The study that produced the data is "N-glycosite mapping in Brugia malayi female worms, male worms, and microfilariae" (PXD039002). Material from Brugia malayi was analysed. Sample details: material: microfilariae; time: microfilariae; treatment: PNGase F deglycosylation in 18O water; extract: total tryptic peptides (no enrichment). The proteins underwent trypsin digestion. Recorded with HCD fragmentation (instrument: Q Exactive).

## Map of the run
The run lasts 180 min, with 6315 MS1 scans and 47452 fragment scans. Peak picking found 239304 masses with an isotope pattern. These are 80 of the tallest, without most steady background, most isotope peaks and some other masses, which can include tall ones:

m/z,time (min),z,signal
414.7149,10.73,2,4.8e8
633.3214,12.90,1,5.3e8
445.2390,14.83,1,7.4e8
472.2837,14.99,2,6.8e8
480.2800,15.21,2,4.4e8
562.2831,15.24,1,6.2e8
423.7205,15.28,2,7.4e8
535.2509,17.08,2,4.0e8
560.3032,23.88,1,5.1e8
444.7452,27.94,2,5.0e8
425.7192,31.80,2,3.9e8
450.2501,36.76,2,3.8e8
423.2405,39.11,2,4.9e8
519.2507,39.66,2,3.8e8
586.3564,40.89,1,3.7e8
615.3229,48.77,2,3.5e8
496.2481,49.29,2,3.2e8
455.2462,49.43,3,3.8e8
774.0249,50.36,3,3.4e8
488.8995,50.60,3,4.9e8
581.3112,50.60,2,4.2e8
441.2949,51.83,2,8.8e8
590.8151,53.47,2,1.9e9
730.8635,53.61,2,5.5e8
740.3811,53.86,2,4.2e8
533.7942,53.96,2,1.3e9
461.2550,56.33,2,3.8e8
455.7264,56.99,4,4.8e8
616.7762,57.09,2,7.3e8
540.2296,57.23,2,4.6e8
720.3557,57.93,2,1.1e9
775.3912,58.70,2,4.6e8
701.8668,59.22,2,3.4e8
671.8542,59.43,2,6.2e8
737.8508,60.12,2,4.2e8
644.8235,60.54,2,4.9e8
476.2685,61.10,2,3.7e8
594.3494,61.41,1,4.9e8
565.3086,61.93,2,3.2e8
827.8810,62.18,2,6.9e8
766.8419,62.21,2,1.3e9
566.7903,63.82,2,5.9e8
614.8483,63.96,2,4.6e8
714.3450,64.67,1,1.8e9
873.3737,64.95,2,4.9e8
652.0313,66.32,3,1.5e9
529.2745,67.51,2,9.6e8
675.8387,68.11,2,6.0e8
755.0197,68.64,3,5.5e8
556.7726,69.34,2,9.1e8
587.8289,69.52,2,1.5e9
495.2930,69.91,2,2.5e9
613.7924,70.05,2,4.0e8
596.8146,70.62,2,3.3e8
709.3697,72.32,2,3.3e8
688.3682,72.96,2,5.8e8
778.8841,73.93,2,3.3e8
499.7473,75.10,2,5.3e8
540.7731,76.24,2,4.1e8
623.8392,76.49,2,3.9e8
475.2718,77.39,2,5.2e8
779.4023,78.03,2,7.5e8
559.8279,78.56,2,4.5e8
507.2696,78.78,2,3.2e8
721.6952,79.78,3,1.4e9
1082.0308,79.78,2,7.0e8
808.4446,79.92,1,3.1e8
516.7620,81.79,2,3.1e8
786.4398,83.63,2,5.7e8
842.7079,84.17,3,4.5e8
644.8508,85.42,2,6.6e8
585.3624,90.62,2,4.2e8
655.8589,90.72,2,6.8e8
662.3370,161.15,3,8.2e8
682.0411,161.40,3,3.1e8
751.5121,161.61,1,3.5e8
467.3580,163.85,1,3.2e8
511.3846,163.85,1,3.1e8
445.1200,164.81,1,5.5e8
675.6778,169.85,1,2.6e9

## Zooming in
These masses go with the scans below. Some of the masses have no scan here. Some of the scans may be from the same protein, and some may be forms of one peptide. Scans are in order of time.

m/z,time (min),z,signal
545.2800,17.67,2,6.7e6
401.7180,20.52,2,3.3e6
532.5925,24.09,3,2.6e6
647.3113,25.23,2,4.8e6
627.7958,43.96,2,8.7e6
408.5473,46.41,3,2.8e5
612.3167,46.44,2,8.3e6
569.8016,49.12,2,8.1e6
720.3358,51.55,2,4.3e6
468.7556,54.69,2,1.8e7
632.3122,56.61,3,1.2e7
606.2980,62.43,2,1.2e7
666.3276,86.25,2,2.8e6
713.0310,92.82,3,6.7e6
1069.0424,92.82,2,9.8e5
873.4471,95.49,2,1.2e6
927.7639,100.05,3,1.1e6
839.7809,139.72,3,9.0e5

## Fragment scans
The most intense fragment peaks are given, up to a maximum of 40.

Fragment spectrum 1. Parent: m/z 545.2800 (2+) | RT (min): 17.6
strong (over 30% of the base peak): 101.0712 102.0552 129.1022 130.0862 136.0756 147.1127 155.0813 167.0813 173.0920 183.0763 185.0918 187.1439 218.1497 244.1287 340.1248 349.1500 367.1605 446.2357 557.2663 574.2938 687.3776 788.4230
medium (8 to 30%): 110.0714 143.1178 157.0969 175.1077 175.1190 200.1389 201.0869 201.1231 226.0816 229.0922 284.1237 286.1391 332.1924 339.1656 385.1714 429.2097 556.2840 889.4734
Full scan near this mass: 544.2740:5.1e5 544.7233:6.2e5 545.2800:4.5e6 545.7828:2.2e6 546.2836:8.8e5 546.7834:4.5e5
What each peak is: y1 +K 147.1127 | y2 +A 218.1497 | y3 +N 332.1924 | y4 +N 446.2357 | y5 +Q 574.2938 | y6 +I 687.3776 | y7 +T 788.4230 | y8 +T 889.4734 | b2 +EA 201.0869 | y1-H2O 129.1022 | y1-NH3 130.0862 | y2-H2O 200.1389 | y2-NH3 201.1231 | y4-NH3 429.2097 | y5-NH3 557.2663 | b2-H2O 183.0763 | b3-H2O 284.1237 | b4-H2O 385.1714 | a1 102.0552 | a2 173.0920 | internal-NN 229.0922 | imm(Q) 101.0712
Proposed peptide: EATTIQNNAK
Confidence in the match: 99%
Other contenders: -

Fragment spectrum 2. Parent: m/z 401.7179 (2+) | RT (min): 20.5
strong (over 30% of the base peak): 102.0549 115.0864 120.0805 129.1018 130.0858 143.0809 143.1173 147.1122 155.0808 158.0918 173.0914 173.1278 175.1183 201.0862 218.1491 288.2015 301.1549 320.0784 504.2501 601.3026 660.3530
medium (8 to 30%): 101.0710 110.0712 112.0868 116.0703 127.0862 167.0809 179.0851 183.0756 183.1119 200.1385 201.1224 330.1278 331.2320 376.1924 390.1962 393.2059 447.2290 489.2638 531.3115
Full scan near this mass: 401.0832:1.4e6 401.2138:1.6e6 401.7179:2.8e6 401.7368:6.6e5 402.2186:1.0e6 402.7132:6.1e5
What each peak is: y1 +K 147.1122 | y2 +A 218.1491 | y3 +L 331.2320 | y5 +AE 531.3115 | y6 +E 660.3530 | b2 +AA 143.0809 | y1-H2O 129.1018 | y1-NH3 130.0858 | y2-H2O 200.1385 | y2-NH3 201.1224 | a2 115.0864 | p-NH3 2+ 393.2059 | internal-EAE 330.1278 | imm(E) 102.0549
Proposed peptide: AAEAELAK
Confidence in the match: 90%
Other contenders: -

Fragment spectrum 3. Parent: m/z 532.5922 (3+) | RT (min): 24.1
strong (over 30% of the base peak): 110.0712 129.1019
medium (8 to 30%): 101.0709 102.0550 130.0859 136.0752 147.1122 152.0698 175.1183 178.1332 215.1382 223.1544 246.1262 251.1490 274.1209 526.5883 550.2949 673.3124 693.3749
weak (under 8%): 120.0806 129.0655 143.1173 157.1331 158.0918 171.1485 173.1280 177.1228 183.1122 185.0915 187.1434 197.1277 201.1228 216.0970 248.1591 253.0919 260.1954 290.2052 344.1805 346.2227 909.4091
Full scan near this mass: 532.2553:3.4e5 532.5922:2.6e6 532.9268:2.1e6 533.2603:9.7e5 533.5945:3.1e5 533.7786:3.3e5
What each peak is: y1 +K 147.1122 | y2 +T 248.1591 | y8 909.4091 | y12 2+ 673.3124 | b2 +HL 251.1490 | b5 +LAD 550.2949 | b6 2+ +H 344.1805 | y1-H2O 129.1019 | y1-NH3 130.0859 | b3-H2O 346.2227 | a2 223.1544 | p-H2O 3+ 526.5883 | internal-SQ 216.0970 | internal-DH 253.0919 | imm(Q) 101.0709 | imm(E) 102.0550 | imm(H) 110.0712
Proposed peptide: HLLADHSQSEETTK
Confidence in the match: 90%
Other contenders: -

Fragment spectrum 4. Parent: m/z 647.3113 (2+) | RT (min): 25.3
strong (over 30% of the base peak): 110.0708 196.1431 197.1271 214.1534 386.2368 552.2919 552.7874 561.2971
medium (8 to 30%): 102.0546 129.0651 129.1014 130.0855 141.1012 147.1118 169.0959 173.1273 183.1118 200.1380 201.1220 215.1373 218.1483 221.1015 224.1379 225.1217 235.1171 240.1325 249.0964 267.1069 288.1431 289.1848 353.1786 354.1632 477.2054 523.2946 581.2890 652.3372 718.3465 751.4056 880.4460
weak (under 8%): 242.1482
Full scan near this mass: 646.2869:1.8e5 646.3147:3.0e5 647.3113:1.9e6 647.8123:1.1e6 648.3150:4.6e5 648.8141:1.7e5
What each peak is: -
Proposed peptide: unassigned

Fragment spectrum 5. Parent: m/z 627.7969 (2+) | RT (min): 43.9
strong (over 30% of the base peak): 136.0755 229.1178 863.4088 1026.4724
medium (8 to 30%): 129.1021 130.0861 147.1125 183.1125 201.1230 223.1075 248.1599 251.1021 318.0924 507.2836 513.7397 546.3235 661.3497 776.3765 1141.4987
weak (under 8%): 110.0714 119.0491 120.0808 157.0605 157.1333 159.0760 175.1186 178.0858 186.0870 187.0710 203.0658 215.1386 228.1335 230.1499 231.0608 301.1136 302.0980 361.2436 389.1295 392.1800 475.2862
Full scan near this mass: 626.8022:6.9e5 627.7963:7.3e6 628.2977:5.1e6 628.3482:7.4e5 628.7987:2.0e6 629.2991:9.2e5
What each peak is: y1 +K 147.1125 | y2 +T 248.1599 | y3 +L 361.2436 | y4 +N 475.2862 | y5 +A 546.3235 | y6 +D 661.3497 | y7 +D 776.3765 | y8 +S 863.4088 | y9 +Y 1026.4724 | y9 2+ 513.7397 | y10 +D 1141.4987 | b2 +ID 229.1178 | b3 +Y 392.1800 | y1-H2O 129.1021 | y1-NH3 130.0861 | y2-H2O 230.1499 | a2 201.1230 | internal-DA-CO 159.0760 | internal-AN 186.0870 | internal-DA 187.0710 | internal-SD 203.0658 | internal-LT 215.1386 | internal-YS-CO 223.1075 | internal-NL 228.1335 | internal-DD 231.0608 | internal-YS 251.1021 | internal-DAN 301.1136 | internal-DDA 302.0980 | internal-SDD 318.0924 | internal-SDDA 389.1295 | imm(Y) 136.0755
Proposed peptide: IDYSDDANLTK
Confidence in the match: 99%
Other contenders: -

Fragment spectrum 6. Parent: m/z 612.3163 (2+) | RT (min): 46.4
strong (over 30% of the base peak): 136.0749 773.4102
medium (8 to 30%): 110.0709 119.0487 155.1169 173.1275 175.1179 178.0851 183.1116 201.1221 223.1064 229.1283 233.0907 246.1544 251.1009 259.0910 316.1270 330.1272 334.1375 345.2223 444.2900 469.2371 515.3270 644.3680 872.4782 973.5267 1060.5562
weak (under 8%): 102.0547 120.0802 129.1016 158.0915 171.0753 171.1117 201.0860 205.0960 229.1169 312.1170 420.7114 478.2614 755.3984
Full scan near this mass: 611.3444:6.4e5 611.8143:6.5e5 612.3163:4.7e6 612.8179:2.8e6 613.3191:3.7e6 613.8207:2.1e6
What each peak is: y1 +R 175.1179 | y2 +A 246.1544 | y3 +V 345.2223 | y4 +V 444.2900 | y5 +A 515.3270 | y6 +E 644.3680 | y7 +E 773.4102 | y8 +V 872.4782 | y9 +T 973.5267 | y10 +S 1060.5562 | b2 +YS 251.1009 | y1-NH3 158.0915 | y2-NH3 229.1283 | y7-H2O 755.3984 | y9-H2O 2+ 478.2614 | b2-H2O 233.0907 | b3-H2O 334.1375 | a2 223.1064 | internal-AV 171.1117 | internal-TV-CO 173.1275 | internal-TV-H2O 183.1116 | internal-EA 201.0860 | internal-TV 201.1221 | internal-VE 229.1169 | internal-EE 259.0910 | internal-EEA-H2O 312.1170 | internal-EEA 330.1272 | imm(E) 102.0547 | imm(Y) 136.0749
Proposed peptide: YSTVEEAVVAR
Confidence in the match: 99%
Other contenders: -

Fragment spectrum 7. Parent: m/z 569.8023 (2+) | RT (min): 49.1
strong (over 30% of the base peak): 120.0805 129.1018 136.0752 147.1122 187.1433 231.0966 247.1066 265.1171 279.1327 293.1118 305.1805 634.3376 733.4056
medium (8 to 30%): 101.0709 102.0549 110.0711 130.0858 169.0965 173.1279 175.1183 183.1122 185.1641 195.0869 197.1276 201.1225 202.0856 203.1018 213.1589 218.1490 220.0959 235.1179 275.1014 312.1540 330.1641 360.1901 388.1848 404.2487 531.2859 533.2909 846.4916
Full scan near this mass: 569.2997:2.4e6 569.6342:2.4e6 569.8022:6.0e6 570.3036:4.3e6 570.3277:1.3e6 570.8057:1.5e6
What each peak is: y1 +K 147.1122 | y2 +A 218.1490 | y3 +S 305.1805 | y4 +V 404.2487 | y5 +E 533.2909 | y6 +T 634.3376 | y7 +V 733.4056 | y8 +L 846.4916 | b2 +EY 293.1118 | y1-H2O 129.1018 | y1-NH3 130.0858 | y2-NH3 201.1225 | b2-H2O 275.1014 | b3-H2O 388.1848 | a1 102.0549 | a2 265.1171 | internal-LV-CO 185.1641 | internal-TE-CO 203.1018 | internal-LV 213.1589 | internal-TE 231.0966 | internal-VTE-H2O 312.1540 | internal-VTE 330.1641 | imm(Y) 136.0752
Proposed peptide: EYLVTEVSAK
Confidence in the match: 99%
Other contenders: -

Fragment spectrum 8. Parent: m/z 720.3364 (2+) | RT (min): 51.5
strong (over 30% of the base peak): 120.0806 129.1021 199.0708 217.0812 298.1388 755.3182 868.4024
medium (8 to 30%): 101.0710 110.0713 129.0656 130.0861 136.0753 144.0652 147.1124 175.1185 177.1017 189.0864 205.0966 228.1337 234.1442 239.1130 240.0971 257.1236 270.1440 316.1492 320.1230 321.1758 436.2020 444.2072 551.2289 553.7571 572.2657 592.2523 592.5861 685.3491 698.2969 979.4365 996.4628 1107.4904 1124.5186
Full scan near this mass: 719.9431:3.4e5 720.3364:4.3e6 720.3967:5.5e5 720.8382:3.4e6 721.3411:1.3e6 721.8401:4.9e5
What each peak is: y1 +K 147.1124 | y2 +S 234.1442 | y3 +S 321.1758 | y4 +D 436.2020 | y5 +D 551.2289 | y6 +F 698.2969 | y7 +G 755.3182 | y8 +I 868.4024 | y9 +Q 996.4628 | y10 +Q 1124.5186 | b2 +DT 217.0812 | b3 +V 316.1492 | b4 +Q 444.2072 | b5 +Q 572.2657 | b6 +I 685.3491 | y1-H2O 129.1021 | y1-NH3 130.0861 | y9-NH3 979.4365 | y10-NH3 1107.4904 | y10-H2O 2+ 553.7571 | b2-H2O 199.0708 | b3-H2O 298.1388 | a2 189.0864 | internal-GF-CO 177.1017 | internal-GF 205.0966 | internal-VQ 228.1337 | internal-QQ 257.1236 | internal-GFD 320.1230 | imm(Q) 101.0710 | imm(F) 120.0806
Proposed peptide: DTVQQIGFDDSSK
Confidence in the match: 99%
Other contenders: -

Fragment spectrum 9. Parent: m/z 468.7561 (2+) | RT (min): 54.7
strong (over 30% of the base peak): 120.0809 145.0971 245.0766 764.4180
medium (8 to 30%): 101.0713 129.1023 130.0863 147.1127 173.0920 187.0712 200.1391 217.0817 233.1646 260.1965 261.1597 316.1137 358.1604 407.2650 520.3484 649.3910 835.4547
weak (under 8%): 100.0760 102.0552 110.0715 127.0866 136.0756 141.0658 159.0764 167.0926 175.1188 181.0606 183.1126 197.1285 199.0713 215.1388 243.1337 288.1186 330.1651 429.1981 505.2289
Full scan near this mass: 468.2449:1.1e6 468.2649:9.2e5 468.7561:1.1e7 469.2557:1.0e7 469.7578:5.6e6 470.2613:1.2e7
What each peak is: y1 +K 147.1127 | y2 +L 260.1965 | y3 +F 407.2650 | y4 +L 520.3484 | y5 +E 649.3910 | y6 +D 764.4180 | y7 +A 835.4547 | b2 +TA 173.0920 | b3 +D 288.1186 | y1-H2O 129.1023 | y1-NH3 130.0863 | a2 145.0971 | internal-AD-CO 159.0764 | internal-AD 187.0712 | internal-EL-CO 215.1388 | internal-DE-CO 217.0817 | internal-LF-CO 233.1646 | internal-EL 243.1337 | internal-DE 245.0766 | internal-LF 261.1597 | internal-ADE 316.1137 | internal-DEL 358.1604 | internal-ADEL 429.1981 | internal-DELF 505.2289 | imm(E) 102.0552 | imm(F) 120.0809
Proposed peptide: TADELFLK
Confidence in the match: 99%
Other contenders: -

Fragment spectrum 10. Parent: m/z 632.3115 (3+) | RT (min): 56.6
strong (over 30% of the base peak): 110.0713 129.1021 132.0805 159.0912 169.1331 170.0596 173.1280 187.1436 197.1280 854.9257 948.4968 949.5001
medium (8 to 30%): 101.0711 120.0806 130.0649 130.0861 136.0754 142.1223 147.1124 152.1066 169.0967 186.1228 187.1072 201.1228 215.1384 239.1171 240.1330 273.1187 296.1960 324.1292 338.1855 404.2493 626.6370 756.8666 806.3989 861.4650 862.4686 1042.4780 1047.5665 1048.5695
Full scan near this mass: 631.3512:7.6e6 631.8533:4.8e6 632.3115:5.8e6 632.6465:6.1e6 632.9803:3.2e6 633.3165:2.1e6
What each peak is: y1 +K 147.1124 | y9 1042.4780 | y14 2+ 756.8666 | y15 2+ +V 806.3989 | y16 2+ +P 854.9257 | y1-H2O 129.1021 | y1-NH3 130.0861 | p-NH3 3+ 626.6370 | internal-SAN 273.1187 | internal-EGH 324.1292 | imm(Q) 101.0711 | imm(H) 110.0713 | imm(W) 159.0912
Proposed peptide: WPVSANVVSEGHEVQEK
Confidence in the match: 90%
Other contenders: -
Another precursor seems to contribute: LTVSSLQESGLK, charge 2, m/z 631.35; its peaks: b2 215.1384 | y4 404.2493 | y8 861.4650 | y9 948.4968 | y10 1047.5665

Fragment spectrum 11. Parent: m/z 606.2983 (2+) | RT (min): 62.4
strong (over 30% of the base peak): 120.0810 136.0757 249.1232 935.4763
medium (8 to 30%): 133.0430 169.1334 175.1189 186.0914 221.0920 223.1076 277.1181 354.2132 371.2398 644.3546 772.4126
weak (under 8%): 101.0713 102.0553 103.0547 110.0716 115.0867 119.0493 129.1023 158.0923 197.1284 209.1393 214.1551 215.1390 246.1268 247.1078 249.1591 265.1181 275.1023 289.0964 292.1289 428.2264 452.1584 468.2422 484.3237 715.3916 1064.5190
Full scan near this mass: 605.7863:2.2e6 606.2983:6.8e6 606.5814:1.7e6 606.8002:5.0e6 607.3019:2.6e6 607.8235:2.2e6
What each peak is: y1 +R 175.1189 | y3 +PV 371.2398 | y4 +I 484.3237 | y5 +C[Carbamidomethyl] 644.3546 | y6 +A 715.3916 | y7 +G 772.4126 | y8 +Y 935.4763 | y8 2+ 468.2422 | y9 +E 1064.5190 | b2 +FE 277.1181 | y1-NH3 158.0923 | y3-NH3 354.2132 | a2 249.1232 | internal-PV-CO 169.1334 | internal-PV 197.1284 | internal-YG 221.0920 | internal-GAC[Carbamidomethyl] 289.0964 | internal-YGA 292.1289 | internal-YGAC[Carbamidomethyl] 452.1584 | imm(E) 102.0553 | imm(F) 120.0810 | imm(C(cam)) 133.0430 | imm(Y) 136.0757
Proposed peptide: FEYGAC[Carbamidomethyl]IPVR
Confidence in the match: 99%
Other contenders: -

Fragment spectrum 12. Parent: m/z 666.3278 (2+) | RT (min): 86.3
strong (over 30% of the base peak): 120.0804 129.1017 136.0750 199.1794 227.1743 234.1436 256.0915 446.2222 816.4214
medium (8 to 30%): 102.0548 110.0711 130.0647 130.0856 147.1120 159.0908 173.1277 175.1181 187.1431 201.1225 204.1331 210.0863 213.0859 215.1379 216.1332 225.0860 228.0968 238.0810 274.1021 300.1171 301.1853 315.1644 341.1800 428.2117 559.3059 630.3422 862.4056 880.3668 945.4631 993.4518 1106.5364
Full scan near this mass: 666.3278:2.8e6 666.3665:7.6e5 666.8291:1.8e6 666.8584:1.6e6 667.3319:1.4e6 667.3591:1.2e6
What each peak is: y1 +K 147.1120 | y2 +S 234.1436 | y4 +PD 446.2222 | y5 +L 559.3059 | y6 +A 630.3422 | y7 +W 816.4214 | y8 +E 945.4631 | b3 +N[Deamidated]GT 274.1021 | y1-H2O 129.1017 | y1-NH3 130.0856 | y2-H2O 216.1332 | y4-H2O 428.2117 | b3-H2O 256.0915 | internal-TL-CO 187.1431 | internal-PD 213.0859 | internal-TL 215.1379 | internal-PDS 300.1171 | imm(E) 102.0548 | imm(W) 159.0908
Proposed peptide: N[Deamidated]GTLEWALPDSK
Confidence in the match: 98%
Other contenders: -

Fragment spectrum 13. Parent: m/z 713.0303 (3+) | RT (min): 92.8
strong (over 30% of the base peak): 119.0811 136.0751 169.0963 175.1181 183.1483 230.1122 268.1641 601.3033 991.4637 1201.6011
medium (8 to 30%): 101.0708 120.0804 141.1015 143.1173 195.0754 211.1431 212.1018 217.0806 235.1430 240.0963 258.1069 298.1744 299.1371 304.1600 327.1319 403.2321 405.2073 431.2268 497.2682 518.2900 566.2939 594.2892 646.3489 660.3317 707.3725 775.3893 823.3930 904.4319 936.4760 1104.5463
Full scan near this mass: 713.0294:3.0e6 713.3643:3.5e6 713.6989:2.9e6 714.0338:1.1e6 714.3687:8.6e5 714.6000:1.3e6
What each peak is: y1 +R 175.1181 | y2 +E 304.1600 | y3 +T 405.2073 | y4 +I 518.2900 | y5 +Q 646.3489 | y6 +E 775.3893 | y7 +E 904.4319 | y8 +S 991.4637 | y9 +L 1104.5463 | y10 +P 1201.6011 | y10 2+ 601.3033 | b2 +TQ 230.1122 | b5 +PAV 497.2682 | b6 +Y 660.3317 | b7 +Y 823.3930 | b8 +L 936.4760 | b2-H2O 212.1018 | internal-PA-CO 141.1015 | internal-PA 169.0963 | internal-LP-CO 183.1483 | internal-LP 211.1431 | internal-SE 217.0806 | internal-EQ-H2O 240.0963 | internal-EQ 258.1069 | internal-PAV 268.1641 | internal-PLS 298.1744 | internal-YY-CO 299.1371 | internal-YY 327.1319 | internal-PAVY 431.2268 | internal-PAVYY 594.2892 | internal-PAVYYL 707.3725 | imm(Q) 101.0708 | imm(Y) 136.0751
Proposed peptide: TQPAVYYLPLSEEQITER
Confidence in the match: 99%
Other contenders: -

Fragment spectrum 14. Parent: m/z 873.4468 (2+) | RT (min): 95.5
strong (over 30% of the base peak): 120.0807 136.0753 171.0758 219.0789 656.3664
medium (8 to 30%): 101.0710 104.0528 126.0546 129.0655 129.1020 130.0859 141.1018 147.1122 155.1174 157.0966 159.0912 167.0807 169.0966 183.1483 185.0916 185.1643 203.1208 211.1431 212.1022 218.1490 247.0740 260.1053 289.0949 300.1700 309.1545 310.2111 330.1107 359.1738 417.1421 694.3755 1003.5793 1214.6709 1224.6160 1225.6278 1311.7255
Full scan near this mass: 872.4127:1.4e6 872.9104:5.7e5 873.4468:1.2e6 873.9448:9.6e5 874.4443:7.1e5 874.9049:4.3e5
What each peak is: y1 +K 147.1122 | y2 +A 218.1490 | y6 694.3755 | y9 +PLV 1003.5793 | y11 +PN 1214.6709 | y12 +P 1311.7255 | y12 2+ 656.3664 | b2 +DM 247.0740 | y1-H2O 129.1020 | y1-NH3 130.0859 | b3-H2O 330.1107 | b4-H2O 417.1421 | a2 219.0789 | internal-SP-CO 157.0966 | internal-SP-H2O 167.0807 | internal-PL-CO 183.1483 | internal-SP 185.0916 | internal-PL 211.1431 | internal-PN 212.1022 | internal-PPN 309.1545 | internal-PLV 310.2111 | imm(M) 104.0528 | imm(Y) 136.0753
Proposed peptide: DMTSPPNPLVAEYLAK
Confidence in the match: 90%
Other contenders: -

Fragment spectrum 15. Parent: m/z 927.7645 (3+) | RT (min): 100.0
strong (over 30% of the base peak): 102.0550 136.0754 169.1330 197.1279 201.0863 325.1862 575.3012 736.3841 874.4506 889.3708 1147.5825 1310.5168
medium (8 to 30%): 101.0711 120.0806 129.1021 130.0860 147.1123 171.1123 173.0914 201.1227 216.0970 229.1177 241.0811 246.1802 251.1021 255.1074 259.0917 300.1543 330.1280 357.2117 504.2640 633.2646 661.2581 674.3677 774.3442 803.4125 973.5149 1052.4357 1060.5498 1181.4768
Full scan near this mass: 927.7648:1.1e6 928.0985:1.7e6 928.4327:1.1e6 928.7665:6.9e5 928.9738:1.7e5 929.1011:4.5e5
What each peak is: y1 +K 147.1123 | y2 +V 246.1802 | y4 +EE 504.2640 | y5 +A 575.3012 | y6 +V 674.3677 | y7 +E 803.4125 | y8 +A 874.4506 | y9 +V 973.5149 | y10 +S 1060.5498 | y11 +S 1147.5825 | y14 2+ +PVQ 736.3841 | b5 661.2581 | b6 +L 774.3442 | b7 +D 889.3708 | b8 +Y 1052.4357 | b9 +E 1181.4768 | b10 +E 1310.5168 | y1-H2O 129.1021 | y1-NH3 130.0860 | y3-H2O 357.2117 | b2-NH3 255.1074 | a5 633.2646 | internal-PV-CO 169.1330 | internal-VA 171.1123 | internal-AE-CO 173.0914 | internal-PV 197.1279 | internal-AE 201.0863 | internal-LD-CO 201.1227 | internal-QS 216.0970 | internal-LD 229.1177 | internal-EE-H2O 241.0811 | internal-EE 259.0917 | internal-VAE 300.1543 | internal-PVQ 325.1862 | internal-AEE 330.1280 | imm(Q) 101.0711 | imm(E) 102.0550 | imm(Y) 136.0754
Proposed peptide: DRMEELDYEEPVQSSVAEVAEEVK
Confidence in the match: 99%
Other contenders: -

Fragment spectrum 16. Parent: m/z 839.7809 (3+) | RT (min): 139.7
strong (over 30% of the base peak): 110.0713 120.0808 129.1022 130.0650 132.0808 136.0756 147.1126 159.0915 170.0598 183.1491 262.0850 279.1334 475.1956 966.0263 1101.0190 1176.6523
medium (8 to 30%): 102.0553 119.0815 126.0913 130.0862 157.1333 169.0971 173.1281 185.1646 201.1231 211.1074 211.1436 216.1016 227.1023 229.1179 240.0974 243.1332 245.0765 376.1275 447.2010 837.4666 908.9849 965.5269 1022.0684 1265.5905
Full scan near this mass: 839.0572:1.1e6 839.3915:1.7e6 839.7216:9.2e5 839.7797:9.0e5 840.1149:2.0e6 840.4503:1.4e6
What each peak is: y8 837.4666 | y11 +PEI 1176.6523 | y17 2+ 908.9849 | y18 2+ +I 965.5269 | y19 2+ +I 1022.0684 | b2 +TC[Carbamidomethyl] 262.0850 | b3 +N 376.1275 | b4 +V 475.1956 | a4 447.2010 | imm(E) 102.0553 | imm(H) 110.0713 | y18 2+ isotope 966.0263
Proposed peptide: TC[Carbamidomethyl]NVIIALEQQAPEIAAGVHLNR
Confidence in the match: 90%
Other contenders: -

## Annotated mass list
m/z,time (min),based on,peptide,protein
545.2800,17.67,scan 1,EATTIQNNAK,bma-acin-1
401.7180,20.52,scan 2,AAEAELAK,bma-acin-1
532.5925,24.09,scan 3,HLLADHSQSEETTK,bma-acin-1
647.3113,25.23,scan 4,unassigned,-
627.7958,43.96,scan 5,IDYSDDANLTK,bma-acin-1
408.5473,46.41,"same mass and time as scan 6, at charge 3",YSTVEEAVVAR,bma-acin-1
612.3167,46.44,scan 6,YSTVEEAVVAR,bma-acin-1
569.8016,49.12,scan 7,EYLVTEVSAK,bma-acin-1
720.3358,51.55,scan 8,DTVQQIGFDDSSK,Bma-sams-1
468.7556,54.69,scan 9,TADELFLK,bma-acin-1
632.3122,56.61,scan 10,WPVSANVVSEGHEVQEK,bma-acin-1
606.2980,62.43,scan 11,FEYGAC[Carbamidomethyl]IPVR,Bma-sams-1
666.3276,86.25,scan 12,N[Deamidated]GTLEWALPDSK,Bma-sams-1
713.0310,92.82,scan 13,TQPAVYYLPLSEEQITER,bma-acin-1
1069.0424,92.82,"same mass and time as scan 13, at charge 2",TQPAVYYLPLSEEQITER,bma-acin-1
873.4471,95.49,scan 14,DMTSPPNPLVAEYLAK,bma-acin-1
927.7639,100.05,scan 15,DRMEELDYEEPVQSSVAEVAEEVK,bma-acin-1
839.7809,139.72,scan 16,TC[Carbamidomethyl]NVIIALEQQAPEIAAGVHLNR,Bma-sams-1

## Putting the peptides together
- Scans 1, 2, 3, 5, 6, 7, 9, 10, 13, 14 and 15: 11 peptides of BMA-ACIN-1, isoform a (bma-acin-1, A0A1I9G7E2). These scans cover residues 46-55, 71-86, 230-246, 316-325, 385-408, 516-526, 544-568, 671-678, 681-698 and 703-710 of its 778 residues.
- Scans 8, 11, 12 and 16: 4 peptides of S-adenosylmethionine synthase (Bma-sams-1, A0A1P6BLP5). These scans cover residues 88-100, 106-128, 173-184 and 193-202 of its 424 residues.